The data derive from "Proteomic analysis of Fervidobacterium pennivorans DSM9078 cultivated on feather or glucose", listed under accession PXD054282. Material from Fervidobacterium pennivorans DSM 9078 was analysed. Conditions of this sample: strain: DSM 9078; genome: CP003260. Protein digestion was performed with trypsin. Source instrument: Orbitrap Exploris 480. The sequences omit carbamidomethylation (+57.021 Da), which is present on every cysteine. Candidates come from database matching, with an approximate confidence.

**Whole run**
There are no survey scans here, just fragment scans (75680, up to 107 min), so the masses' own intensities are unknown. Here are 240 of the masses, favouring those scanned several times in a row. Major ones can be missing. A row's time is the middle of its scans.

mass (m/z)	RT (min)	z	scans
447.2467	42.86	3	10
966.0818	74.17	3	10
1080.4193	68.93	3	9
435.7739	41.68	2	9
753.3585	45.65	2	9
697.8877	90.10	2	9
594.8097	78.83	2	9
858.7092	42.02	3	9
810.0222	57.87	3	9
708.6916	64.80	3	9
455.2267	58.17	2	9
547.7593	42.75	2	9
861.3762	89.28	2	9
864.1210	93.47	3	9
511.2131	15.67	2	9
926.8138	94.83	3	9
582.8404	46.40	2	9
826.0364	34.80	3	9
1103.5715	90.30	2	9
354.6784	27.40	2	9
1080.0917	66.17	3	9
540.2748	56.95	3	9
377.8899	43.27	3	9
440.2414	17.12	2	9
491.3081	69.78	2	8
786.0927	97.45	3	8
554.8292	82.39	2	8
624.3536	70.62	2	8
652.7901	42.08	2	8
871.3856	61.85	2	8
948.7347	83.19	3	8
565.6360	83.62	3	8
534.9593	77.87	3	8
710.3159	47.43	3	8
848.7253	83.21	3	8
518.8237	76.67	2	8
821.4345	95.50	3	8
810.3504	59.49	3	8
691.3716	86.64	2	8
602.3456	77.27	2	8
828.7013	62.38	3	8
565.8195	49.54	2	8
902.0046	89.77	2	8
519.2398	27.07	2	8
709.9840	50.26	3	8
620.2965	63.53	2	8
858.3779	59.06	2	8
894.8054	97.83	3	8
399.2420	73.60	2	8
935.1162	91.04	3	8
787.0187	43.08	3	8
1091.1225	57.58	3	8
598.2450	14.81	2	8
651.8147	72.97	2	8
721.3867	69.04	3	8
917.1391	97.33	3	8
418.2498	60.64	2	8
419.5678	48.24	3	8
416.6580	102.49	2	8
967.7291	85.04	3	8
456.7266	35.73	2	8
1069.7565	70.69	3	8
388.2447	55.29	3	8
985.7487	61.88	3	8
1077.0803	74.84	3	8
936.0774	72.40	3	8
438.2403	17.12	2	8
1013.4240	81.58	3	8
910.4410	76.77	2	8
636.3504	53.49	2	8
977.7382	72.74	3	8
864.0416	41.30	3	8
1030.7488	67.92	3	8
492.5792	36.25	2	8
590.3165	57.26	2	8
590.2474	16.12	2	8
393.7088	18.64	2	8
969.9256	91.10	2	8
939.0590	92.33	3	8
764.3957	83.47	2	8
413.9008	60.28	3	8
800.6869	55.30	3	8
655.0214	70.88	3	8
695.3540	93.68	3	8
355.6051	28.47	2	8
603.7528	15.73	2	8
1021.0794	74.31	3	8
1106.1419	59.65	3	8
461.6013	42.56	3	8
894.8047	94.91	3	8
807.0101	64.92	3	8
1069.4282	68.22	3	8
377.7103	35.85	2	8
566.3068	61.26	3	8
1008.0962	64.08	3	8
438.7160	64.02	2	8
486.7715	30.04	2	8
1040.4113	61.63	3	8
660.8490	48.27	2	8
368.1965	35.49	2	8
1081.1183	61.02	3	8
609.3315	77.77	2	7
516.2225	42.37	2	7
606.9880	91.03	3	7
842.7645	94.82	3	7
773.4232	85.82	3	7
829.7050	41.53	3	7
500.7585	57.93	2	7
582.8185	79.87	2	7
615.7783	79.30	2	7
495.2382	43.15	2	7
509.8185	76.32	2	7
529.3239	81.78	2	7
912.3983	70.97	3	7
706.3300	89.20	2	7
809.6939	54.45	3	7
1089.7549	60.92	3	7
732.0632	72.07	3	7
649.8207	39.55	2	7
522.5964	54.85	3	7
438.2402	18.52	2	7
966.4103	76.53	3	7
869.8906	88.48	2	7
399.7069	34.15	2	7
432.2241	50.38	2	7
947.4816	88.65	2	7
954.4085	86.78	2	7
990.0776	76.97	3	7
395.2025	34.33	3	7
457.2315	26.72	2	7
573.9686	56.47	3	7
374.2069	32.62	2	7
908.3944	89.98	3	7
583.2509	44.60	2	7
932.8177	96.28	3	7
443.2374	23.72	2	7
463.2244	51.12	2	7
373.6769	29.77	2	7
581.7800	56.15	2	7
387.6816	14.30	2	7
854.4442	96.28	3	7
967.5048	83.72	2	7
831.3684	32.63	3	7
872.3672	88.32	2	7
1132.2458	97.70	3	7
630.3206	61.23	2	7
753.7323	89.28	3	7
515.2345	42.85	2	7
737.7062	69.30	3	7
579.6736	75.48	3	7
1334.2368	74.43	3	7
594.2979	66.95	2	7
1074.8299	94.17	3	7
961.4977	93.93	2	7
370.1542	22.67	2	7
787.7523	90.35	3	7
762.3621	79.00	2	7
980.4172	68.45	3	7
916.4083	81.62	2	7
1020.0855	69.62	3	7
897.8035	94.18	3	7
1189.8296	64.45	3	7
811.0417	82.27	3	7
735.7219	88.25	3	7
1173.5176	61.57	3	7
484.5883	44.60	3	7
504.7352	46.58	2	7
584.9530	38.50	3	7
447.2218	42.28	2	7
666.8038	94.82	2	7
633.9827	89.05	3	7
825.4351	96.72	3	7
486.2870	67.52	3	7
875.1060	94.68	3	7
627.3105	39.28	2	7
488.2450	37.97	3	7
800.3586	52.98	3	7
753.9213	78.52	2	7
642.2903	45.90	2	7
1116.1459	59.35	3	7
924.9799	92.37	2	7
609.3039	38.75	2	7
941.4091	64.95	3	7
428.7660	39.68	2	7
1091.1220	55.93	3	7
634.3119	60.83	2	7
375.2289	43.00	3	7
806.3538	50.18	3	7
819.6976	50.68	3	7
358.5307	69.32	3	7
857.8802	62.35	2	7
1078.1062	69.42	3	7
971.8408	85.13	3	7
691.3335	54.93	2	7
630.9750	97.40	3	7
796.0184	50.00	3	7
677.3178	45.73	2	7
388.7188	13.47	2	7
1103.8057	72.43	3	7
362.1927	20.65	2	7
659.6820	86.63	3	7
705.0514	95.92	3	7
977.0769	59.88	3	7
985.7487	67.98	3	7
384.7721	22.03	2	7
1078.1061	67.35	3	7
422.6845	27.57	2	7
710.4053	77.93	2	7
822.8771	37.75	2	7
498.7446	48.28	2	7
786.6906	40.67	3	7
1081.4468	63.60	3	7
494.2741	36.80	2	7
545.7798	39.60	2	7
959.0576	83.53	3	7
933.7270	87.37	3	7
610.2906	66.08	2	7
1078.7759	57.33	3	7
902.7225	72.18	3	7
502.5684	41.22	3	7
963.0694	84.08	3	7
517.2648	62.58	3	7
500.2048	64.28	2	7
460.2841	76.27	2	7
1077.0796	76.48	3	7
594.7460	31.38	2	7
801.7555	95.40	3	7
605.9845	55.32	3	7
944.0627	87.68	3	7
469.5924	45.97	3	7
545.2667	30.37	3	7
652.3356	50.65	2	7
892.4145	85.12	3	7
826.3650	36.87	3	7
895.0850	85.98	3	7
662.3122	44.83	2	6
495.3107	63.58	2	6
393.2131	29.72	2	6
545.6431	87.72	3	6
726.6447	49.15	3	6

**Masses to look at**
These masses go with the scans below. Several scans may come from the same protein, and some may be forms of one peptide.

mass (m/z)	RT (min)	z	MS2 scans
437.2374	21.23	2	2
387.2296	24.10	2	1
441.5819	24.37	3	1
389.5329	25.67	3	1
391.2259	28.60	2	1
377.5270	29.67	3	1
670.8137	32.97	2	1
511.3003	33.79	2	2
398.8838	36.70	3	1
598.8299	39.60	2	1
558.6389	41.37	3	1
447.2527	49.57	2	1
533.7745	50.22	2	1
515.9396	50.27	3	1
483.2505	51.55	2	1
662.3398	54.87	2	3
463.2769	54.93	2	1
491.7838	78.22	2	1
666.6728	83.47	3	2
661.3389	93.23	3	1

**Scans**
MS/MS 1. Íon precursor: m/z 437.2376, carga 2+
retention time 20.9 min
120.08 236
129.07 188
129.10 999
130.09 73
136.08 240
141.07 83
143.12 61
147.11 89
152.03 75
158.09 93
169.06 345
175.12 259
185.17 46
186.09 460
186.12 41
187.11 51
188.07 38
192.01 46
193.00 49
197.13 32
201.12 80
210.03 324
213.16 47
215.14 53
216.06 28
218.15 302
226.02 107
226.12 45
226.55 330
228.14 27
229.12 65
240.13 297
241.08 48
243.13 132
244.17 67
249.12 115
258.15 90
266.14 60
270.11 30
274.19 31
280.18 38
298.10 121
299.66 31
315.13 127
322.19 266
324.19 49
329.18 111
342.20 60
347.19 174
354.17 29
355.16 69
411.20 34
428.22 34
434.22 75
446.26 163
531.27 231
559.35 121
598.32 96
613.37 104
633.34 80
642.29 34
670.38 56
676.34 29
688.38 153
Rank 1: GQELVEKA [high]
Fragment assignments:
120.08 236 "none"
129.07 188 "none"
129.10 999 "none"
130.09 73 "none"
136.08 240 "none"
141.07 83 "none"
143.12 61 "none"
147.11 89 "none"
152.03 75 "none"
158.09 93 "a2"
169.06 345 "b2-NH3"
175.12 259 "none"
185.17 46 "none"
186.09 460 "b2"
186.12 41 "none"
187.11 51 "none"
188.07 38 "none"
192.01 46 "none"
193.00 49 "none"
197.13 32 "none"
201.12 80 "y2-NH3"
210.03 324 "none"
213.16 47 "none"
215.14 53 "none"
216.06 28 "none"
218.15 302 "y2"
226.02 107 "none"
226.12 45 "none"
226.55 330 "none"
228.14 27 "none"
229.12 65 "none"
240.13 297 "none"
241.08 48 "none"
243.13 132 "none"
244.17 67 "none"
249.12 115 "none"
258.15 90 "none"
266.14 60 "none"
270.11 30 "none"
274.19 31 "none"
280.18 38 "y5(2+)"
298.10 121 "b3-NH3"
299.66 31 "none"
315.13 127 "b3"
322.19 266 "none"
324.19 49 "int ELV-H2O"
329.18 111 "y3-H2O"
342.20 60 "int ELV"
347.19 174 "y3"
354.17 29 "none"
355.16 69 "none"
411.20 34 "none"
428.22 34 "b4"
434.22 75 "none"
446.26 163 "y4"
531.27 231 "none"
559.35 121 "y5"
598.32 96 "none"
613.37 104 "none"
633.34 80 "none"
642.29 34 "none"
670.38 56 "y6-H2O"
676.34 29 "none"
688.38 153 "y6"

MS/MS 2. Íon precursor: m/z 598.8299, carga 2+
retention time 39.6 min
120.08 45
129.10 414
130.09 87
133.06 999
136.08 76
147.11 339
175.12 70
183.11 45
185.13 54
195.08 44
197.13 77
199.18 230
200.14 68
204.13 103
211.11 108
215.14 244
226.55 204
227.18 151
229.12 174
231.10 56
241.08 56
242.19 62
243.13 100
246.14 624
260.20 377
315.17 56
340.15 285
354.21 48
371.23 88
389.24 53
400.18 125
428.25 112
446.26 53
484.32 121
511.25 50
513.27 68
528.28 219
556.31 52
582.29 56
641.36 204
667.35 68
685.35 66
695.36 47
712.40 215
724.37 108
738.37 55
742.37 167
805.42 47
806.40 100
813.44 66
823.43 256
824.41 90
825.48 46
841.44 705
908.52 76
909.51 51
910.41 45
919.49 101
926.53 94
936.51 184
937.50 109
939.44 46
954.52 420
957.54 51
Rank 1: IAEELNVPPSK [low]
Fragment assignments:
120.08 45 "none"
129.10 414 "y1-H2O"
130.09 87 "y1-NH3"
133.06 999 "none"
136.08 76 "none"
147.11 339 "y1"
175.12 70 "none"
183.11 45 "none"
185.13 54 "b2"
195.08 44 "none"
197.13 77 "none"
199.18 230 "none"
200.14 68 "none"
204.13 103 "none"
211.11 108 "none"
215.14 244 "none"
226.55 204 "none"
227.18 151 "none"
229.12 174 "none"
231.10 56 "none"
241.08 56 "none"
242.19 62 "none"
243.13 100 "none"
246.14 624 "none"
260.20 377 "none"
315.17 56 "none"
340.15 285 "none"
354.21 48 "none"
371.23 88 "none"
389.24 53 "none"
400.18 125 "none"
428.25 112 "y4"
446.26 53 "none"
484.32 121 "none"
511.25 50 "none"
513.27 68 "none"
528.28 219 "none"
556.31 52 "none"
582.29 56 "none"
641.36 204 "y6"
667.35 68 "none"
685.35 66 "none"
695.36 47 "none"
712.40 215 "none"
724.37 108 "none"
738.37 55 "none"
742.37 167 "none"
805.42 47 "none"
806.40 100 "none"
813.44 66 "none"
823.43 256 "none"
824.41 90 "none"
825.48 46 "none"
841.44 705 "none"
908.52 76 "none"
909.51 51 "none"
910.41 45 "none"
919.49 101 "none"
926.53 94 "none"
936.51 184 "none"
937.50 109 "none"
939.44 46 "none"
954.52 420 "none"
957.54 51 "none"

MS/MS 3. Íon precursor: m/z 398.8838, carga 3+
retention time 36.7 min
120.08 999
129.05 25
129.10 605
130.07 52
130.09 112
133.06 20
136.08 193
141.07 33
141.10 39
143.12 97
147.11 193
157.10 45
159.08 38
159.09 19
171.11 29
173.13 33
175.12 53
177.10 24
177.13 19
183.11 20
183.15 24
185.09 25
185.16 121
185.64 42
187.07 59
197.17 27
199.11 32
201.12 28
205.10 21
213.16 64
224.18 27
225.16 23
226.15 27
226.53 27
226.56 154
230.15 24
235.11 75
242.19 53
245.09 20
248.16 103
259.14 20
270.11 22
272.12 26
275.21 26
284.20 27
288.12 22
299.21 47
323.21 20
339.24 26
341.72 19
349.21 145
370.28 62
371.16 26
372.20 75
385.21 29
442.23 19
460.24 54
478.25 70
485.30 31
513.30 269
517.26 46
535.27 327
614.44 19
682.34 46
Rank 1: KLGVDFGETTK [high]
Fragment assignments:
120.08 999 "F immonium"
129.05 25 "none"
129.10 605 "y1-H2O"
130.07 52 "none"
130.09 112 "y1-NH3"
133.06 20 "none"
136.08 193 "none"
141.07 33 "none"
141.10 39 "b3-H2O(2+)"
143.12 97 "int LG-CO"
147.11 193 "y1"
157.10 45 "int GV"
159.08 38 "int GE-CO"
159.09 19 "none"
171.11 29 "int LG"
173.13 33 "none"
175.12 53 "none"
177.10 24 "int FG-CO"
177.13 19 "none"
183.11 20 "none"
183.15 24 "none"
185.09 25 "none"
185.16 121 "none"
185.64 42 "none"
187.07 59 "int GE"
197.17 27 "none"
199.11 32 "none"
201.12 28 "none"
205.10 21 "int FG"
213.16 64 "none"
224.18 27 "b2-H2O"
225.16 23 "b2-NH3"
226.15 27 "none"
226.53 27 "none"
226.56 154 "none"
230.15 24 "y2-H2O"
235.11 75 "none"
242.19 53 "b2"
245.09 20 "none"
248.16 103 "y2"
259.14 20 "y5-H2O(2+)"
270.11 22 "int GET-H2O"
272.12 26 "int GVD"
275.21 26 "none"
284.20 27 "none"
288.12 22 "int GET"
299.21 47 "b3"
323.21 20 "none"
339.24 26 "none"
341.72 19 "none"
349.21 145 "y3"
370.28 62 "none"
371.16 26 "none"
372.20 75 "none"
385.21 29 "int LGVD"
442.23 19 "none"
460.24 54 "y4-H2O"
478.25 70 "y4"
485.30 31 "none"
513.30 269 "b5"
517.26 46 "y5-H2O"
535.27 327 "y5"
614.44 19 "none"
682.34 46 "y6"

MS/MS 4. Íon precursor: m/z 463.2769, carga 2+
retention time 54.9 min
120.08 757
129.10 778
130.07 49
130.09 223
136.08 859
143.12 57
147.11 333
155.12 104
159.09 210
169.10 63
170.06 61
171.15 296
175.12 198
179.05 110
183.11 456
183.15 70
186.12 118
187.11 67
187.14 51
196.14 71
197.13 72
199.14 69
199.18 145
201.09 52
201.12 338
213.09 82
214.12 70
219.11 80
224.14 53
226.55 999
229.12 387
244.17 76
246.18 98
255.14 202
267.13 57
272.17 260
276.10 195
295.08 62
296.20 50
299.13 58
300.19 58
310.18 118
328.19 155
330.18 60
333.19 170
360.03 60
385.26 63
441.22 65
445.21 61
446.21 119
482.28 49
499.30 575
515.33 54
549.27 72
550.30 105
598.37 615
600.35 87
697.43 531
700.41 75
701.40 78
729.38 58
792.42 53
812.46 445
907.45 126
Rank 1: LDVVNIPR [high]
Fragment assignments:
120.08 757 "none"
129.10 778 "none"
130.07 49 "none"
130.09 223 "none"
136.08 859 "none"
143.12 57 "none"
147.11 333 "none"
155.12 104 "none"
159.09 210 "none"
169.10 63 "none"
170.06 61 "none"
171.15 296 "none"
175.12 198 "y1"
179.05 110 "none"
183.11 456 "none"
183.15 70 "none"
186.12 118 "none"
187.11 67 "none"
187.14 51 "none"
196.14 71 "none"
197.13 72 "none"
199.14 69 "none"
199.18 145 "none"
201.09 52 "none"
201.12 338 "a2"
213.09 82 "none"
214.12 70 "none"
219.11 80 "none"
224.14 53 "none"
226.55 999 "none"
229.12 387 "b2"
244.17 76 "none"
246.18 98 "none"
255.14 202 "y2-NH3"
267.13 57 "none"
272.17 260 "y2"
276.10 195 "none"
295.08 62 "none"
296.20 50 "none"
299.13 58 "none"
300.19 58 "a3"
310.18 118 "b3-H2O"
328.19 155 "b3"
330.18 60 "none"
333.19 170 "none"
360.03 60 "none"
385.26 63 "y3"
441.22 65 "none"
445.21 61 "none"
446.21 119 "none"
482.28 49 "y4-NH3"
499.30 575 "y4"
515.33 54 "none"
549.27 72 "none"
550.30 105 "none"
598.37 615 "y5"
600.35 87 "none"
697.43 531 "y6"
700.41 75 "none"
701.40 78 "none"
729.38 58 "none"
792.42 53 "none"
812.46 445 "y7"
907.45 126 "none"

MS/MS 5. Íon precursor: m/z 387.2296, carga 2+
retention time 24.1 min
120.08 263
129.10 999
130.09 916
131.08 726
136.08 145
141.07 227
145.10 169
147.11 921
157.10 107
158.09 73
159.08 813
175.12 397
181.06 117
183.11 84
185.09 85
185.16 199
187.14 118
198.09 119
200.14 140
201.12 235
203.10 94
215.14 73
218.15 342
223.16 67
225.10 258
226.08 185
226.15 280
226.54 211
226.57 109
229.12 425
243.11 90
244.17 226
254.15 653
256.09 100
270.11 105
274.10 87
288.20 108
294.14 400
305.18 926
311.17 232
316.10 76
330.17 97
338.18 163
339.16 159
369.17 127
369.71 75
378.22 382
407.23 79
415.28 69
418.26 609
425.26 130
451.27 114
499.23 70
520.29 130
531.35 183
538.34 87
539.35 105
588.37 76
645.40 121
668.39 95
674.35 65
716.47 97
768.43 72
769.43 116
Rank 1: QNILSAK [high]
Fragment assignments:
120.08 263 "none"
129.10 999 "y1-H2O"
130.09 916 "y1-NH3"
131.08 726 "none"
136.08 145 "none"
141.07 227 "none"
145.10 169 "none"
147.11 921 "y1"
157.10 107 "none"
158.09 73 "none"
159.08 813 "none"
175.12 397 "none"
181.06 117 "none"
183.11 84 "none"
185.09 85 "none"
185.16 199 "none"
187.14 118 "none"
198.09 119 "none"
200.14 140 "y2-H2O"
201.12 235 "y2-NH3"
203.10 94 "none"
215.14 73 "none"
218.15 342 "y2"
223.16 67 "none"
225.10 258 "b2-H2O"
226.08 185 "b2-NH3"
226.15 280 "none"
226.54 211 "none"
226.57 109 "none"
229.12 425 "none"
243.11 90 "b2"
244.17 226 "none"
254.15 653 "none"
256.09 100 "none"
270.11 105 "none"
274.10 87 "none"
288.20 108 "none"
294.14 400 "none"
305.18 926 "y3"
311.17 232 "none"
316.10 76 "none"
330.17 97 "none"
338.18 163 "b3-H2O"
339.16 159 "b3-NH3"
369.17 127 "none"
369.71 75 "none"
378.22 382 "prec-H2O(2+)"
407.23 79 "none"
415.28 69 "none"
418.26 609 "y4"
425.26 130 "none"
451.27 114 "b4-H2O"
499.23 70 "none"
520.29 130 "none"
531.35 183 "y5"
538.34 87 "none"
539.35 105 "none"
588.37 76 "none"
645.40 121 "y6"
668.39 95 "none"
674.35 65 "none"
716.47 97 "none"
768.43 72 "none"
769.43 116 "none"

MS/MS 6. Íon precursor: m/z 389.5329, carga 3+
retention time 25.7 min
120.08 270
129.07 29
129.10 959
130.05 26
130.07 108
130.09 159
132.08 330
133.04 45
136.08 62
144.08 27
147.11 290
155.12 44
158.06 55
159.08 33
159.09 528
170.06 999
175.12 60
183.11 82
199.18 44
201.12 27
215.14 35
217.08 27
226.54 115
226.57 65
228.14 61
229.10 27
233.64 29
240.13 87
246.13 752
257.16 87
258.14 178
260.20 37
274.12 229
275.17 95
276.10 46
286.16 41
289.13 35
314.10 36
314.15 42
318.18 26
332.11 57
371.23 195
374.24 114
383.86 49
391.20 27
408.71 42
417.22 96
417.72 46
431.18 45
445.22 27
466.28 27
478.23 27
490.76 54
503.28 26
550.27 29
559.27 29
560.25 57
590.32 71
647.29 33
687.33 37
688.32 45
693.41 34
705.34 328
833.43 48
Rank 1: WFKDSEVQK [high]
Fragment assignments:
120.08 270 "F immonium"
129.07 29 "none"
129.10 959 "y1-H2O"
130.05 26 "none"
130.07 108 "none"
130.09 159 "y1-NH3"
132.08 330 "none"
133.04 45 "none"
136.08 62 "none"
144.08 27 "none"
147.11 290 "y1"
155.12 44 "none"
158.06 55 "none"
159.08 33 "none"
159.09 528 "W immonium"
170.06 999 "none"
175.12 60 "none"
183.11 82 "none"
199.18 44 "none"
201.12 27 "none"
215.14 35 "none"
217.08 27 "none"
226.54 115 "none"
226.57 65 "none"
228.14 61 "none"
229.10 27 "none"
233.64 29 "none"
240.13 87 "none"
246.13 752 "none"
257.16 87 "y2-H2O"
258.14 178 "y2-NH3"
260.20 37 "none"
274.12 229 "none"
275.17 95 "y2"
276.10 46 "none"
286.16 41 "none"
289.13 35 "none"
314.10 36 "int DSE-H2O"
314.15 42 "none"
318.18 26 "none"
332.11 57 "int DSE"
371.23 195 "none"
374.24 114 "y3"
383.86 49 "prec-NH3(3+)"
391.20 27 "int FKD"
408.71 42 "y7-NH3(2+)"
417.22 96 "y7(2+)"
417.72 46 "none"
431.18 45 "int DSEV"
445.22 27 "b3-NH3"
466.28 27 "none"
478.23 27 "int FKDS"
490.76 54 "y8(2+)"
503.28 26 "y4"
550.27 29 "none"
559.27 29 "b4-H2O"
560.25 57 "b4-NH3"
590.32 71 "y5"
647.29 33 "b5-NH3"
687.33 37 "y6-H2O"
688.32 45 "y6-NH3"
693.41 34 "none"
705.34 328 "y6"
833.43 48 "y7"

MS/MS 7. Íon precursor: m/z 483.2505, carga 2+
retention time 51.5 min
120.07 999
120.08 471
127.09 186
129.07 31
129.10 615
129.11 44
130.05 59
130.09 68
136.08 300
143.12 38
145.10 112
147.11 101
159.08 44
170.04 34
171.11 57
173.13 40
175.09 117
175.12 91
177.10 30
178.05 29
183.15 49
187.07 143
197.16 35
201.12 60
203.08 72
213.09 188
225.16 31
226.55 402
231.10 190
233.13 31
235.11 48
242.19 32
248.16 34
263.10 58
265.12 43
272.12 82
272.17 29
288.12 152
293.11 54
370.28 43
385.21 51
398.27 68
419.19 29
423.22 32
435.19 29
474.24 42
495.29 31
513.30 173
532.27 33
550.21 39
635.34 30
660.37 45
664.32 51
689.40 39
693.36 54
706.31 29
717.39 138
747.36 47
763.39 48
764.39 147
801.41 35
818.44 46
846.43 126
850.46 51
Relative to scan 3, the neutral mass is about 229.14 Da lighter. The peaks in common include that scan's b2 and b5. Moved by the same mass: that scan's y3 to 120.07 (y1 here).
Rank 1: KLGVDFGET [high]
Fragment assignments:
120.07 999 "y1"
120.08 471 "F immonium"
127.09 186 "none"
129.07 31 "none"
129.10 615 "none"
129.11 44 "none"
130.05 59 "none"
130.09 68 "none"
136.08 300 "none"
143.12 38 "none"
145.10 112 "none"
147.11 101 "none"
159.08 44 "none"
170.04 34 "none"
171.11 57 "none"
173.13 40 "none"
175.09 117 "none"
175.12 91 "none"
177.10 30 "none"
178.05 29 "none"
183.15 49 "none"
187.07 143 "none"
197.16 35 "none"
201.12 60 "none"
203.08 72 "none"
213.09 188 "none"
225.16 31 "b2-NH3"
226.55 402 "none"
231.10 190 "y2-H2O"
233.13 31 "none"
235.11 48 "none"
242.19 32 "b2"
248.16 34 "none"
263.10 58 "none"
265.12 43 "none"
272.12 82 "int GVD"
272.17 29 "none"
288.12 152 "y3-H2O"
293.11 54 "none"
370.28 43 "a4"
385.21 51 "int LGVD"
398.27 68 "b4"
419.19 29 "int GVDF"
423.22 32 "none"
435.19 29 "y4-H2O"
474.24 42 "prec-H2O(2+)"
495.29 31 "b5-H2O"
513.30 173 "b5"
532.27 33 "none"
550.21 39 "y5-H2O"
635.34 30 "none"
660.37 45 "b6"
664.32 51 "none"
689.40 39 "a7"
693.36 54 "none"
706.31 29 "none"
717.39 138 "b7"
747.36 47 "none"
763.39 48 "none"
764.39 147 "none"
801.41 35 "none"
818.44 46 "a8"
846.43 126 "b8"
850.46 51 "none"

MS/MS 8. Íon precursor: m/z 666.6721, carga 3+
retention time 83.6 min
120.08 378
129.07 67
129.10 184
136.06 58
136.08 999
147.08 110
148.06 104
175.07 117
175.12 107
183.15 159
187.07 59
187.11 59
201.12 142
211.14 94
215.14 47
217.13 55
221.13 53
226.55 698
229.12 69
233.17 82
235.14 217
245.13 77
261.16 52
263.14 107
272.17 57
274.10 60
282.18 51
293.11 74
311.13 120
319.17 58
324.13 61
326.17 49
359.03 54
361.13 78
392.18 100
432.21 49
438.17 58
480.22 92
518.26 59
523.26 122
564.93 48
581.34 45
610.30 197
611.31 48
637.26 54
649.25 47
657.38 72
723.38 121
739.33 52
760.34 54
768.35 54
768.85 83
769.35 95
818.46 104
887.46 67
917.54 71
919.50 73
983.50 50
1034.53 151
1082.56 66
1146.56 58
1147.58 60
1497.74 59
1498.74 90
Rank 1: VYEVLTFYTM[Oxidation]FSTKPR [fairly high]
Fragment assignments:
120.08 378 "F immonium"
129.07 67 "none"
129.10 184 "none"
136.06 58 "none"
136.08 999 "Y immonium"
147.08 110 "none"
148.06 104 "none"
175.07 117 "none"
175.12 107 "y1"
183.15 159 "none"
187.07 59 "none"
187.11 59 "none"
201.12 142 "none"
211.14 94 "none"
215.14 47 "none"
217.13 55 "none"
221.13 53 "none"
226.55 698 "none"
229.12 69 "none"
233.17 82 "none"
235.14 217 "a2"
245.13 77 "b2-H2O"
261.16 52 "none"
263.14 107 "b2"
272.17 57 "y2"
274.10 60 "none"
282.18 51 "none"
293.11 74 "none"
311.13 120 "none"
319.17 58 "none"
324.13 61 "none"
326.17 49 "none"
359.03 54 "none"
361.13 78 "none"
392.18 100 "b3"
432.21 49 "none"
438.17 58 "none"
480.22 92 "none"
518.26 59 "none"
523.26 122 "none"
564.93 48 "none"
581.34 45 "none"
610.30 197 "none"
611.31 48 "none"
637.26 54 "none"
649.25 47 "none"
657.38 72 "none"
723.38 121 "none"
739.33 52 "none"
760.34 54 "none"
768.35 54 "none"
768.85 83 "none"
769.35 95 "none"
818.46 104 "none"
887.46 67 "none"
917.54 71 "none"
919.50 73 "y8-CH4SO"
983.50 50 "y8"
1034.53 151 "none"
1082.56 66 "y9-CH4SO"
1146.56 58 "y9"
1147.58 60 "none"
1497.74 59 "none"
1498.74 90 "none"

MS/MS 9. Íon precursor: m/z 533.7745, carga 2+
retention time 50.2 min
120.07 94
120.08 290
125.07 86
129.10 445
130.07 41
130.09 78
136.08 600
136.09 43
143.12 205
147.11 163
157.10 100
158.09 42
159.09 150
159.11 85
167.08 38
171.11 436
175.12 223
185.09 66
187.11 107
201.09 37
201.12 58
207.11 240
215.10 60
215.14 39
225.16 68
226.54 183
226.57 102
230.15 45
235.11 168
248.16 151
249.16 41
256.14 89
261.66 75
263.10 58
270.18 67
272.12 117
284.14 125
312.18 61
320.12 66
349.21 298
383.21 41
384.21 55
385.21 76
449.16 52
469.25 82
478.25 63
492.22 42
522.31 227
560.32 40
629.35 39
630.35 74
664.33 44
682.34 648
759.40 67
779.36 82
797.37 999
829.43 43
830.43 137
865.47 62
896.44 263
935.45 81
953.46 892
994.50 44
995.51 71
Against scan 3, the neutral mass is about 128.10 Da lighter. Recurring here: scan 3's y1, y2, y3, y4 and y6. Moved by the same mass: that scan's b3 to 171.11 (b2 here), b5 to 385.21 (b4 here).
Rank 1: LGVDFGETTK [high]
Fragment assignments:
120.07 94 "none"
120.08 290 "F immonium"
125.07 86 "none"
129.10 445 "y1-H2O"
130.07 41 "none"
130.09 78 "y1-NH3"
136.08 600 "none"
136.09 43 "none"
143.12 205 "a2"
147.11 163 "y1"
157.10 100 "int GV"
158.09 42 "none"
159.09 150 "none"
159.11 85 "none"
167.08 38 "none"
171.11 436 "b2"
175.12 223 "none"
185.09 66 "none"
187.11 107 "int VD-CO"
201.09 37 "none"
201.12 58 "none"
207.11 240 "none"
215.10 60 "int VD"
215.14 39 "none"
225.16 68 "none"
226.54 183 "none"
226.57 102 "none"
230.15 45 "y2-H2O"
235.11 168 "int DF-CO"
248.16 151 "y2"
249.16 41 "none"
256.14 89 "none"
261.66 75 "none"
263.10 58 "int DF"
270.18 67 "b3"
272.12 117 "int GVD"
284.14 125 "none"
312.18 61 "none"
320.12 66 "int DFG"
349.21 298 "y3"
383.21 41 "none"
384.21 55 "none"
385.21 76 "b4"
449.16 52 "int DFGE"
469.25 82 "none"
478.25 63 "y4"
492.22 42 "none"
522.31 227 "none"
560.32 40 "none"
629.35 39 "none"
630.35 74 "none"
664.33 44 "y6-H2O"
682.34 648 "y6"
759.40 67 "none"
779.36 82 "y7-H2O"
797.37 999 "y7"
829.43 43 "none"
830.43 137 "none"
865.47 62 "none"
896.44 263 "y8"
935.45 81 "y9-H2O"
953.46 892 "y9"
994.50 44 "none"
995.51 71 "none"

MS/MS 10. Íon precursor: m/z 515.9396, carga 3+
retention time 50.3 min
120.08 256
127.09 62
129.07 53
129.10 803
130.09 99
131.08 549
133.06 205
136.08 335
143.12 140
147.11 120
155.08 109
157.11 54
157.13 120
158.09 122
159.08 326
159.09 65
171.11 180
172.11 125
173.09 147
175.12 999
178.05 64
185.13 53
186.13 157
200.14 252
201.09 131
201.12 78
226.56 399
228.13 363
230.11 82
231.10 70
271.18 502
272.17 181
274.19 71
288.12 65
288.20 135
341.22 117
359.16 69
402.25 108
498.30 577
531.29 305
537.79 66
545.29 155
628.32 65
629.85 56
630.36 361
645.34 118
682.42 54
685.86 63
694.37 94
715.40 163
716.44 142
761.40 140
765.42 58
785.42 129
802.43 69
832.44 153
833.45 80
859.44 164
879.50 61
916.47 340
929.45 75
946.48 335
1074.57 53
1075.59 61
Rank 1: SAEALKNAMVENLR [high]
Fragment assignments:
120.08 256 "none"
127.09 62 "none"
129.07 53 "none"
129.10 803 "none"
130.09 99 "none"
131.08 549 "a2"
133.06 205 "none"
136.08 335 "none"
143.12 140 "none"
147.11 120 "none"
155.08 109 "none"
157.11 54 "y1-H2O"
157.13 120 "int AL-CO"
158.09 122 "y1-NH3"
159.08 326 "b2"
159.09 65 "none"
171.11 180 "none"
172.11 125 "none"
173.09 147 "int AE-CO"
175.12 999 "y1"
178.05 64 "none"
185.13 53 "int AL"
186.13 157 "none"
200.14 252 "int NL-CO"
201.09 131 "int AE"
201.12 78 "none"
226.56 399 "none"
228.13 363 "int NL"
230.11 82 "none"
231.10 70 "none"
271.18 502 "y2-NH3"
272.17 181 "none"
274.19 71 "none"
288.12 65 "b3"
288.20 135 "y2"
341.22 117 "none"
359.16 69 "b4"
402.25 108 "y3"
498.30 577 "none"
531.29 305 "y4"
537.79 66 "y9(2+)"
545.29 155 "none"
628.32 65 "none"
629.85 56 "y11(2+)"
630.36 361 "y5"
645.34 118 "none"
682.42 54 "none"
685.86 63 "y12-NH3(2+)"
694.37 94 "y12(2+)"
715.40 163 "none"
716.44 142 "none"
761.40 140 "y6"
765.42 58 "none"
785.42 129 "b8"
802.43 69 "none"
832.44 153 "y7"
833.45 80 "none"
859.44 164 "none"
879.50 61 "none"
916.47 340 "b9"
929.45 75 "y8-NH3"
946.48 335 "y8"
1074.57 53 "y9"
1075.59 61 "y9 isotope"

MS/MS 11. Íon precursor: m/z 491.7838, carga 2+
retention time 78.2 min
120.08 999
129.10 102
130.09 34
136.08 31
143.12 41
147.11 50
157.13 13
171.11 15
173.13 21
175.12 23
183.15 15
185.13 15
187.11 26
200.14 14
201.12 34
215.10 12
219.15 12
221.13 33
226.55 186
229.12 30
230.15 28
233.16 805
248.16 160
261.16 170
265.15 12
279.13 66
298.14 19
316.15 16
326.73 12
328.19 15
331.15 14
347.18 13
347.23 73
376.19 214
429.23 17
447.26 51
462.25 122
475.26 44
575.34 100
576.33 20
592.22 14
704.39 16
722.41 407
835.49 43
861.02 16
Rank 1: FIFIDVTK [high]
Fragment assignments:
120.08 999 "F immonium"
129.10 102 "y1-H2O"
130.09 34 "y1-NH3"
136.08 31 "none"
143.12 41 "none"
147.11 50 "y1"
157.13 13 "none"
171.11 15 "none"
173.13 21 "int VT-CO"
175.12 23 "none"
183.15 15 "none"
185.13 15 "none"
187.11 26 "int DV-CO"
200.14 14 "none"
201.12 34 "int VT"
215.10 12 "int DV"
219.15 12 "none"
221.13 33 "none"
226.55 186 "none"
229.12 30 "int ID"
230.15 28 "y2-H2O"
233.16 805 "a2"
248.16 160 "y2"
261.16 170 "b2"
265.15 12 "none"
279.13 66 "none"
298.14 19 "int DVT-H2O"
316.15 16 "int DVT"
326.73 12 "none"
328.19 15 "int IDV"
331.15 14 "none"
347.18 13 "none"
347.23 73 "y3"
376.19 214 "int FID"
429.23 17 "int IDVT"
447.26 51 "none"
462.25 122 "y4"
475.26 44 "int FIDV"
575.34 100 "y5"
576.33 20 "none"
592.22 14 "none"
704.39 16 "y6-H2O"
722.41 407 "y6"
835.49 43 "y7"
861.02 16 "none"

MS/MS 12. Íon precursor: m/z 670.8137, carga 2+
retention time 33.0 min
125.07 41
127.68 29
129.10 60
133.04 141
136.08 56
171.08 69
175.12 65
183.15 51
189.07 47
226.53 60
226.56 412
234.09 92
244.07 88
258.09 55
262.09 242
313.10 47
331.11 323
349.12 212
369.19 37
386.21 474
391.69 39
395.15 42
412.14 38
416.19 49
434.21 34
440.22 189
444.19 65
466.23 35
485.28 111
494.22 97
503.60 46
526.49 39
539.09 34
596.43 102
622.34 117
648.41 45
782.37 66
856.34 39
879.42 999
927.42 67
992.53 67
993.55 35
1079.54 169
Rank 1: CTSLPCHVPGGR [high]
Fragment assignments:
125.07 41 "none"
127.68 29 "none"
129.10 60 "none"
133.04 141 "a1"
136.08 56 "none"
171.08 69 "none"
175.12 65 "y1"
183.15 51 "none"
189.07 47 "none"
226.53 60 "none"
226.56 412 "none"
234.09 92 "a2"
244.07 88 "b2-H2O"
258.09 55 "int PC"
262.09 242 "b2"
313.10 47 "none"
331.11 323 "b3-H2O"
349.12 212 "b3"
369.19 37 "y4-NH3"
386.21 474 "y4"
391.69 39 "y7(2+)"
395.15 42 "int PCH"
412.14 38 "none"
416.19 49 "none"
434.21 34 "none"
440.22 189 "y8(2+)"
444.19 65 "b4-H2O"
466.23 35 "none"
485.28 111 "y5"
494.22 97 "int PCHV"
503.60 46 "none"
526.49 39 "none"
539.09 34 "none"
596.43 102 "none"
622.34 117 "y6"
648.41 45 "none"
782.37 66 "y7"
856.34 39 "b7"
879.42 999 "y8"
927.42 67 "none"
992.53 67 "none"
993.55 35 "none"
1079.54 169 "y10"

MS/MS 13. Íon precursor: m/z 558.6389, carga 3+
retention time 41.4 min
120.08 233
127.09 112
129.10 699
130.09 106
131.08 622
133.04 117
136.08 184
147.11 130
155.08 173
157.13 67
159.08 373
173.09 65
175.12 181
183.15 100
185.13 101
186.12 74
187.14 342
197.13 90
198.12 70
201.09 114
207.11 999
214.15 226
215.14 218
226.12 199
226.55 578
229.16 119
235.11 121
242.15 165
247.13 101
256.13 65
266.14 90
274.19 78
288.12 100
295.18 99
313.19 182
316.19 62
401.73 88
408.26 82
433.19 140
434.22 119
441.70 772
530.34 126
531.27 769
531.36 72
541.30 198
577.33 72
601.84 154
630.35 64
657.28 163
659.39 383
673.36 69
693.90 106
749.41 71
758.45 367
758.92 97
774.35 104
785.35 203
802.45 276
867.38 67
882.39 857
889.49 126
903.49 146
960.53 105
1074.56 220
Against scan 10, this peptide measures about 128.10 Da heavier. Shared peaks include that scan's b2 and b3. Shifted by that mass: that scan's y3 to 530.34 (y4 here), y4 to 659.39 (y5 here), y5 to 758.45 (y6 here), y6 to 889.49 (y7 here), y7 to 960.53 (y8 here).
Rank 1: SAEALKNAMVENLRK [high]
Fragment assignments:
120.08 233 "none"
127.09 112 "none"
129.10 699 "y1-H2O"
130.09 106 "y1-NH3"
131.08 622 "a2"
133.04 117 "none"
136.08 184 "none"
147.11 130 "y1"
155.08 173 "none"
157.13 67 "none"
159.08 373 "b2"
173.09 65 "none"
175.12 181 "none"
183.15 100 "none"
185.13 101 "none"
186.12 74 "none"
187.14 342 "none"
197.13 90 "none"
198.12 70 "none"
201.09 114 "none"
207.11 999 "none"
214.15 226 "none"
215.14 218 "none"
226.12 199 "none"
226.55 578 "none"
229.16 119 "none"
235.11 121 "none"
242.15 165 "none"
247.13 101 "none"
256.13 65 "none"
266.14 90 "none"
274.19 78 "none"
288.12 100 "b3"
295.18 99 "none"
313.19 182 "none"
316.19 62 "none"
401.73 88 "none"
408.26 82 "none"
433.19 140 "none"
434.22 119 "none"
441.70 772 "none"
530.34 126 "y4"
531.27 769 "none"
531.36 72 "none"
541.30 198 "none"
577.33 72 "none"
601.84 154 "y10(2+)"
630.35 64 "none"
657.28 163 "none"
659.39 383 "y5"
673.36 69 "none"
693.90 106 "y12(2+)"
749.41 71 "y13-H2O(2+)"
758.45 367 "y6"
758.92 97 "none"
774.35 104 "none"
785.35 203 "none"
802.45 276 "none"
867.38 67 "none"
882.39 857 "none"
889.49 126 "y7"
903.49 146 "none"
960.53 105 "y8"
1074.56 220 "y9"

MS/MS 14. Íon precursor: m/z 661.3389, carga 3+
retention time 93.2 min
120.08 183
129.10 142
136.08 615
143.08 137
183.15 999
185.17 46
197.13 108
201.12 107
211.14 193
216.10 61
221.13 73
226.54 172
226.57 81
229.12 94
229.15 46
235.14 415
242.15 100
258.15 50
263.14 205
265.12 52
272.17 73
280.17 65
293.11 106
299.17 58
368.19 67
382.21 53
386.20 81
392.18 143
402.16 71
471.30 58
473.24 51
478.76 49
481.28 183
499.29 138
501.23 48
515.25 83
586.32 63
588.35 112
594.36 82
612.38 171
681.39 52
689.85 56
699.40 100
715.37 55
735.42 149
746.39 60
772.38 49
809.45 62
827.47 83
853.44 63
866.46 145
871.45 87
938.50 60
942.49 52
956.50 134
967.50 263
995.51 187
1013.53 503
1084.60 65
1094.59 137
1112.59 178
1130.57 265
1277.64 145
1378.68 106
Against scan 8, this peptide measures about 16.00 Da lighter. The peaks in common include scan 8's b2, b3 and y2. Shifted by that mass: that scan's y8 to 967.50, y9 to 1130.57.
Rank 1: VYEVLTFYTMFSTKPR [high]
Fragment assignments:
120.08 183 "F immonium"
129.10 142 "none"
136.08 615 "Y immonium"
143.08 137 "none"
183.15 999 "none"
185.17 46 "none"
197.13 108 "none"
201.12 107 "none"
211.14 193 "none"
216.10 61 "none"
221.13 73 "none"
226.54 172 "none"
226.57 81 "none"
229.12 94 "none"
229.15 46 "none"
235.14 415 "a2"
242.15 100 "none"
258.15 50 "none"
263.14 205 "b2"
265.12 52 "none"
272.17 73 "y2"
280.17 65 "none"
293.11 106 "none"
299.17 58 "none"
368.19 67 "none"
382.21 53 "none"
386.20 81 "none"
392.18 143 "b3"
402.16 71 "none"
471.30 58 "none"
473.24 51 "b4-H2O"
478.76 49 "none"
481.28 183 "none"
499.29 138 "none"
501.23 48 "none"
515.25 83 "none"
586.32 63 "b5-H2O"
588.35 112 "y5"
594.36 82 "none"
612.38 171 "none"
681.39 52 "none"
689.85 56 "y11(2+)"
699.40 100 "none"
715.37 55 "none"
735.42 149 "y6"
746.39 60 "y12(2+)"
772.38 49 "none"
809.45 62 "none"
827.47 83 "none"
853.44 63 "none"
866.46 145 "y7"
871.45 87 "none"
938.50 60 "none"
942.49 52 "none"
956.50 134 "none"
967.50 263 "y8"
995.51 187 "none"
1013.53 503 "none"
1084.60 65 "none"
1094.59 137 "none"
1112.59 178 "none"
1130.57 265 "y9"
1277.64 145 "y10"
1378.68 106 "y11"

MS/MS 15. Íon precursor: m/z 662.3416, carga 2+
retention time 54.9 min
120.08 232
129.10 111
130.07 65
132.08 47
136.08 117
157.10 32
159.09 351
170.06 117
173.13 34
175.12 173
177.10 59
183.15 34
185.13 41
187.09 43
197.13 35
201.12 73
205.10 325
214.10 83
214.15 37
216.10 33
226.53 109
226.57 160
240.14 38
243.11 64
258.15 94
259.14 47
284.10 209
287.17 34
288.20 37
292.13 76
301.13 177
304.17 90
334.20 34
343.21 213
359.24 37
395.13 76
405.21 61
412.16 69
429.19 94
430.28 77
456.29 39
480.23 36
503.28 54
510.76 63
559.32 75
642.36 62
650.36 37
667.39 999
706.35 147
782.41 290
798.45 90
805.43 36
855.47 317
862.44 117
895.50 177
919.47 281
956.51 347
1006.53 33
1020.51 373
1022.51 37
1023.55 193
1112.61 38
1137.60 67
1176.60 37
Rank 1: WNQIDPNLPAR [high]
Fragment assignments:
120.08 232 "none"
129.10 111 "none"
130.07 65 "none"
132.08 47 "none"
136.08 117 "none"
157.10 32 "none"
159.09 351 "W immonium"
170.06 117 "none"
173.13 34 "none"
175.12 173 "y1"
177.10 59 "none"
183.15 34 "none"
185.13 41 "none"
187.09 43 "none"
197.13 35 "none"
201.12 73 "none"
205.10 325 "none"
214.10 83 "none"
214.15 37 "none"
216.10 33 "none"
226.53 109 "none"
226.57 160 "none"
240.14 38 "none"
243.11 64 "int NQ"
258.15 94 "none"
259.14 47 "none"
284.10 209 "b2-NH3"
287.17 34 "none"
288.20 37 "none"
292.13 76 "none"
301.13 177 "b2"
304.17 90 "none"
334.20 34 "y6(2+)"
343.21 213 "y3"
359.24 37 "none"
395.13 76 "none"
405.21 61 "none"
412.16 69 "b3-NH3"
429.19 94 "b3"
430.28 77 "none"
456.29 39 "y4"
480.23 36 "none"
503.28 54 "y9-H2O(2+)"
510.76 63 "none"
559.32 75 "none"
642.36 62 "none"
650.36 37 "y6-NH3"
667.39 999 "y6"
706.35 147 "none"
782.41 290 "y7"
798.45 90 "none"
805.43 36 "none"
855.47 317 "none"
862.44 117 "none"
895.50 177 "y8"
919.47 281 "none"
956.51 347 "none"
1006.53 33 "y9-NH3"
1020.51 373 "none"
1022.51 37 "none"
1023.55 193 "y9"
1112.61 38 "none"
1137.60 67 "y10"
1176.60 37 "none"

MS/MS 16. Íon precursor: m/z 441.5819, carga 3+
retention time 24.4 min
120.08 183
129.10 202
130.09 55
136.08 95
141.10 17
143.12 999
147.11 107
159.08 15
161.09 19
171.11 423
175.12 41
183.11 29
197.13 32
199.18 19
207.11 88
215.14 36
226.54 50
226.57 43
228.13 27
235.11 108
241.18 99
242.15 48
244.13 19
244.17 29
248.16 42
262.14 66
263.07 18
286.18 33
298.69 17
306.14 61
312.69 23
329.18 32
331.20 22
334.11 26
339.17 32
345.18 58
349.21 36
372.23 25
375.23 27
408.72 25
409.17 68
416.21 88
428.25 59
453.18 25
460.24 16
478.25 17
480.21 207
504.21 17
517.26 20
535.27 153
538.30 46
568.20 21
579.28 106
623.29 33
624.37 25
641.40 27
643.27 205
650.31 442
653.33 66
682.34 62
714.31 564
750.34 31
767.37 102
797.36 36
Relative to scan 3, this peptide measures about 128.09 Da heavier. The peaks in common include that scan's y1, y2, y3, y4, y5 and y6. Shifted by that mass: scan 3's b5 to 641.40 (b6 here).
Rank 1: KKLGVDFGETTK [high]
Fragment assignments:
120.08 183 "F immonium"
129.10 202 "b2(2+)"
130.09 55 "y1-NH3"
136.08 95 "none"
141.10 17 "none"
143.12 999 "none"
147.11 107 "y1"
159.08 15 "none"
161.09 19 "none"
171.11 423 "none"
175.12 41 "none"
183.11 29 "none"
197.13 32 "none"
199.18 19 "none"
207.11 88 "none"
215.14 36 "none"
226.54 50 "none"
226.57 43 "none"
228.13 27 "none"
235.11 108 "none"
241.18 99 "none"
242.15 48 "none"
244.13 19 "none"
244.17 29 "none"
248.16 42 "y2"
262.14 66 "none"
263.07 18 "none"
286.18 33 "none"
298.69 17 "none"
306.14 61 "none"
312.69 23 "b6-NH3(2+)"
329.18 32 "none"
331.20 22 "y3-H2O"
334.11 26 "none"
339.17 32 "none"
345.18 58 "none"
349.21 36 "y3"
372.23 25 "none"
375.23 27 "none"
408.72 25 "none"
409.17 68 "none"
416.21 88 "none"
428.25 59 "none"
453.18 25 "none"
460.24 16 "y4-H2O"
478.25 17 "y4"
480.21 207 "none"
504.21 17 "none"
517.26 20 "y5-H2O"
535.27 153 "y5"
538.30 46 "b10(2+)"
568.20 21 "none"
579.28 106 "none"
623.29 33 "none"
624.37 25 "b6-NH3"
641.40 27 "b6"
643.27 205 "none"
650.31 442 "none"
653.33 66 "none"
682.34 62 "y6"
714.31 564 "none"
750.34 31 "none"
767.37 102 "none"
797.36 36 "y7"

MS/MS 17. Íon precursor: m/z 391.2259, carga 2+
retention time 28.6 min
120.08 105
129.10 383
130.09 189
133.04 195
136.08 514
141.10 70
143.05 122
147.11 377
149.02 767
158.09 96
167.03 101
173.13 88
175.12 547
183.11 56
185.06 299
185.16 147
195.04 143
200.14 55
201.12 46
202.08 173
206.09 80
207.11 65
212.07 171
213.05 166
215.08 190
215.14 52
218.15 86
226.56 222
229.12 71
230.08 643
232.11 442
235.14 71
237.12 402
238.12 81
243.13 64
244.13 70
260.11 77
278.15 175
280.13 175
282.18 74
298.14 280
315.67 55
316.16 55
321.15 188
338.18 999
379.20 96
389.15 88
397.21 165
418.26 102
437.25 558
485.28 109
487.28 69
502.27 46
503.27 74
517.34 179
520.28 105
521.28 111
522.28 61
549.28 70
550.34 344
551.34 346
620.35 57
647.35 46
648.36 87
Rank 1: TYVSLAK [medium]
Fragment assignments:
120.08 105 "none"
129.10 383 "y1-H2O"
130.09 189 "y1-NH3"
133.04 195 "none"
136.08 514 "Y immonium"
141.10 70 "none"
143.05 122 "none"
147.11 377 "y1"
149.02 767 "none"
158.09 96 "none"
167.03 101 "none"
173.13 88 "none"
175.12 547 "none"
183.11 56 "none"
185.06 299 "none"
185.16 147 "none"
195.04 143 "none"
200.14 55 "y2-H2O"
201.12 46 "y2-NH3"
202.08 173 "none"
206.09 80 "none"
207.11 65 "none"
212.07 171 "none"
213.05 166 "none"
215.08 190 "none"
215.14 52 "none"
218.15 86 "y2"
226.56 222 "none"
229.12 71 "none"
230.08 643 "none"
232.11 442 "none"
235.14 71 "none"
237.12 402 "a2"
238.12 81 "none"
243.13 64 "none"
244.13 70 "none"
260.11 77 "none"
278.15 175 "none"
280.13 175 "none"
282.18 74 "none"
298.14 280 "none"
315.67 55 "none"
316.16 55 "none"
321.15 188 "none"
338.18 999 "none"
379.20 96 "none"
389.15 88 "none"
397.21 165 "none"
418.26 102 "y4"
437.25 558 "none"
485.28 109 "none"
487.28 69 "none"
502.27 46 "none"
503.27 74 "none"
517.34 179 "y5"
520.28 105 "none"
521.28 111 "none"
522.28 61 "none"
549.28 70 "none"
550.34 344 "none"
551.34 346 "none"
620.35 57 "none"
647.35 46 "none"
648.36 87 "none"

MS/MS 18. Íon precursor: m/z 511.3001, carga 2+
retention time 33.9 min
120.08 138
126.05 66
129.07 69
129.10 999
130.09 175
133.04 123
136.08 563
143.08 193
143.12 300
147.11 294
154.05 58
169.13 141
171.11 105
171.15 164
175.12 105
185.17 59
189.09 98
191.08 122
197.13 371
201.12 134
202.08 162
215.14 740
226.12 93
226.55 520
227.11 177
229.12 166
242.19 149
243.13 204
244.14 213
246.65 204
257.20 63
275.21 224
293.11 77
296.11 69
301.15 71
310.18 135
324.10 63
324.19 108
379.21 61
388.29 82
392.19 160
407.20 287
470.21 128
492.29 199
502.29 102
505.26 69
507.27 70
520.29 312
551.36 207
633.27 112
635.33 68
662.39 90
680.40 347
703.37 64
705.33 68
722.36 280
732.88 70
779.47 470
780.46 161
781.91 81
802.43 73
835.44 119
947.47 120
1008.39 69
Rank 1: EIVEYLKK [high]
Fragment assignments:
120.08 138 "none"
126.05 66 "none"
129.07 69 "none"
129.10 999 "y1-H2O"
130.09 175 "y1-NH3"
133.04 123 "none"
136.08 563 "Y immonium"
143.08 193 "none"
143.12 300 "none"
147.11 294 "y1"
154.05 58 "none"
169.13 141 "none"
171.11 105 "none"
171.15 164 "none"
175.12 105 "none"
185.17 59 "none"
189.09 98 "none"
191.08 122 "none"
197.13 371 "none"
201.12 134 "none"
202.08 162 "none"
215.14 740 "a2"
226.12 93 "none"
226.55 520 "none"
227.11 177 "none"
229.12 166 "none"
242.19 149 "none"
243.13 204 "b2"
244.14 213 "none"
246.65 204 "none"
257.20 63 "y2-H2O"
275.21 224 "y2"
293.11 77 "none"
296.11 69 "none"
301.15 71 "none"
310.18 135 "none"
324.10 63 "none"
324.19 108 "b3-H2O"
379.21 61 "none"
388.29 82 "y3"
392.19 160 "int VEY"
407.20 287 "none"
470.21 128 "none"
492.29 199 "none"
502.29 102 "prec-H2O(2+)"
505.26 69 "none"
507.27 70 "none"
520.29 312 "none"
551.36 207 "y4"
633.27 112 "none"
635.33 68 "none"
662.39 90 "y5-H2O"
680.40 347 "y5"
703.37 64 "none"
705.33 68 "none"
722.36 280 "none"
732.88 70 "none"
779.47 470 "y6"
780.46 161 "none"
781.91 81 "none"
802.43 73 "none"
835.44 119 "none"
947.47 120 "none"
1008.39 69 "none"

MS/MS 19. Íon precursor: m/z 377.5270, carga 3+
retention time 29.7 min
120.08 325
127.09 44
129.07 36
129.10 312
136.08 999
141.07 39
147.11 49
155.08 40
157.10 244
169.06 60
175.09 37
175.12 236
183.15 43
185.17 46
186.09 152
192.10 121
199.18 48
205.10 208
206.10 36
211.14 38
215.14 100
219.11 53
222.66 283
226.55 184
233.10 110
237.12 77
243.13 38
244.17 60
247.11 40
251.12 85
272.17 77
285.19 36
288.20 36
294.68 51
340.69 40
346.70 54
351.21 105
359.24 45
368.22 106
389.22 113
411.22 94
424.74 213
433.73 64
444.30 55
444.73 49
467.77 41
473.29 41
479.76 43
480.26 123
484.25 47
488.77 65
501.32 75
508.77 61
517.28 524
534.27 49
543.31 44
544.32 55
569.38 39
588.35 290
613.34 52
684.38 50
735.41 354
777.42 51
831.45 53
Against scan 14, this peptide measures about 851.44 Da lighter. Shared peaks include that scan's y2, y5 and y6.
Rank 1: YTMFSTKPR [high]
Fragment assignments:
120.08 325 "F immonium"
127.09 44 "none"
129.07 36 "none"
129.10 312 "none"
136.08 999 "Y immonium"
141.07 39 "none"
147.11 49 "none"
155.08 40 "none"
157.10 244 "none"
169.06 60 "none"
175.09 37 "none"
175.12 236 "y1"
183.15 43 "none"
185.17 46 "none"
186.09 152 "none"
192.10 121 "none"
199.18 48 "none"
205.10 208 "none"
206.10 36 "none"
211.14 38 "none"
215.14 100 "none"
219.11 53 "none"
222.66 283 "none"
226.55 184 "none"
233.10 110 "none"
237.12 77 "a2"
243.13 38 "none"
244.17 60 "none"
247.11 40 "b2-H2O"
251.12 85 "none"
272.17 77 "y2"
285.19 36 "none"
288.20 36 "none"
294.68 51 "y5(2+)"
340.69 40 "none"
346.70 54 "none"
351.21 105 "none"
359.24 45 "none"
368.22 106 "none"
389.22 113 "none"
411.22 94 "none"
424.74 213 "none"
433.73 64 "y7(2+)"
444.30 55 "none"
444.73 49 "none"
467.77 41 "none"
473.29 41 "none"
479.76 43 "none"
480.26 123 "none"
484.25 47 "y8(2+)"
488.77 65 "none"
501.32 75 "y4"
508.77 61 "none"
517.28 524 "none"
534.27 49 "none"
543.31 44 "none"
544.32 55 "none"
569.38 39 "none"
588.35 290 "y5"
613.34 52 "none"
684.38 50 "none"
735.41 354 "y6"
777.42 51 "none"
831.45 53 "none"

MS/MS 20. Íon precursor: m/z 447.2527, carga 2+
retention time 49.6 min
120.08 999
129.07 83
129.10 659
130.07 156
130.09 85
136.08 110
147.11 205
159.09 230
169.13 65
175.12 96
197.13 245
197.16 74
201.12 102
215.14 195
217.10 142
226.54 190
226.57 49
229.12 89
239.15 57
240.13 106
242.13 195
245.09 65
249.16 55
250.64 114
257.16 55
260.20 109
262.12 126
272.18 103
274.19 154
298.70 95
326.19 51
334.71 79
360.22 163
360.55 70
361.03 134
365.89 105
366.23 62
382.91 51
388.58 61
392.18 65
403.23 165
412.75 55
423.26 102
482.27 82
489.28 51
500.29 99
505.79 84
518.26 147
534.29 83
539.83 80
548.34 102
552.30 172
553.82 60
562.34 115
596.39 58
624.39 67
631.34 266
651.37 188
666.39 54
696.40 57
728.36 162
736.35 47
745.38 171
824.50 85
Relative to scan 18, this peptide measures about 128.09 Da lighter. Recurring here: scan 18's y1. Shifted by that mass: that scan's y3 to 260.20 (y2 here), y4 to 423.26 (y3 here), y5 to 552.30 (y4 here), y6 to 651.37 (y5 here).
Rank 1: EIVEYLK [fairly high]
Fragment assignments:
120.08 999 "none"
129.07 83 "none"
129.10 659 "y1-H2O"
130.07 156 "none"
130.09 85 "y1-NH3"
136.08 110 "Y immonium"
147.11 205 "y1"
159.09 230 "none"
169.13 65 "none"
175.12 96 "none"
197.13 245 "none"
197.16 74 "none"
201.12 102 "none"
215.14 195 "a2"
217.10 142 "none"
226.54 190 "none"
226.57 49 "none"
229.12 89 "none"
239.15 57 "none"
240.13 106 "none"
242.13 195 "none"
245.09 65 "none"
249.16 55 "none"
250.64 114 "none"
257.16 55 "none"
260.20 109 "y2"
262.12 126 "none"
272.18 103 "none"
274.19 154 "none"
298.70 95 "none"
326.19 51 "y5(2+)"
334.71 79 "none"
360.22 163 "none"
360.55 70 "none"
361.03 134 "none"
365.89 105 "none"
366.23 62 "none"
382.91 51 "none"
388.58 61 "none"
392.18 65 "none"
403.23 165 "none"
412.75 55 "none"
423.26 102 "y3"
482.27 82 "none"
489.28 51 "none"
500.29 99 "none"
505.79 84 "none"
518.26 147 "none"
534.29 83 "y4-H2O"
539.83 80 "none"
548.34 102 "none"
552.30 172 "y4"
553.82 60 "none"
562.34 115 "none"
596.39 58 "none"
624.39 67 "none"
631.34 266 "none"
651.37 188 "y5"
666.39 54 "none"
696.40 57 "none"
728.36 162 "none"
736.35 47 "none"
745.38 171 "none"
824.50 85 "none"

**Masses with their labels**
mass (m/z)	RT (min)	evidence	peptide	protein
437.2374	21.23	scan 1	GQELVEKA	Phosphate-binding protein (H9UEA4)
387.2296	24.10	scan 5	QNILSAK	Phosphate-binding protein (H9UEA4)
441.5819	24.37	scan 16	KKLGVDFGETTK	NADH-quinone oxidoreductase, E subunit (H9UCH5)
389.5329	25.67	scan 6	WFKDSEVQK	Phosphate-binding protein (H9UEA4)
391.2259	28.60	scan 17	TYVSLAK (uncertain)	Glycoside hydrolase, end-alpha-1,4-polygalactosaminidase (H9UA39), if the peptide is right
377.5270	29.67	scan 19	YTMFSTKPR	NADH-quinone oxidoreductase, E subunit (H9UCH5)
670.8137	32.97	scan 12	CTSLPCHVPGGR	NADH-quinone oxidoreductase, E subunit (H9UCH5)
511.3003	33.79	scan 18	EIVEYLKK	NADH-quinone oxidoreductase, E subunit (H9UCH5)
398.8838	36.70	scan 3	KLGVDFGETTK	NADH-quinone oxidoreductase, E subunit (H9UCH5)
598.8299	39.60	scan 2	IAEELNVPPSK (uncertain)	NADH-quinone oxidoreductase, E subunit (H9UCH5), if the peptide is right
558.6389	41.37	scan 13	SAEALKNAMVENLRK	Glycoside hydrolase, end-alpha-1,4-polygalactosaminidase (H9UA39)
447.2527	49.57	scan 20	EIVEYLK	NADH-quinone oxidoreductase, E subunit (H9UCH5)
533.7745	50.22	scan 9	LGVDFGETTK	NADH-quinone oxidoreductase, E subunit (H9UCH5)
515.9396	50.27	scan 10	SAEALKNAMVENLR	Glycoside hydrolase, end-alpha-1,4-polygalactosaminidase (H9UA39)
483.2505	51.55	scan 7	KLGVDFGET	NADH-quinone oxidoreductase, E subunit (H9UCH5)
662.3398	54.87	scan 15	WNQIDPNLPAR	Phosphate-binding protein (H9UEA4)
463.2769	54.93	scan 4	LDVVNIPR	Glycoside hydrolase, end-alpha-1,4-polygalactosaminidase (H9UA39)
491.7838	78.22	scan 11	FIFIDVTK	Phosphate-binding protein (H9UEA4)
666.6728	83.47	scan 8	VYEVLTFYTM[Oxidation]FSTKPR	NADH-quinone oxidoreductase, E subunit (H9UCH5)
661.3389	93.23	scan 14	VYEVLTFYTMFSTKPR	NADH-quinone oxidoreductase, E subunit (H9UCH5)

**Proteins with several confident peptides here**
- Scans 1, 5, 6, 11 and 15: 5 peptides of Phosphate-binding protein (Ferpe_1794, H9UEA4). These scans cover residues 78-86, 133-143, 219-225, 233-240 and 260-267 of its 275 residues.
- Scans 3, 7, 8, 9, 12, 14, 16, 18, 19 and 20: 9 peptides of NADH-quinone oxidoreductase, E subunit (Ferpe_1117, H9UCH5). These scans cover residues 59-74 and 82-112 of its 161 residues. Scan 2 may belong here too.
- Scans 4, 10 and 13: 3 peptides of Glycoside hydrolase, end-alpha-1,4-polygalactosaminidase (Ferpe_0233, H9UA39). These scans cover residues 167-181 and 292-299 of its 305 residues. Scan 17 may belong here too.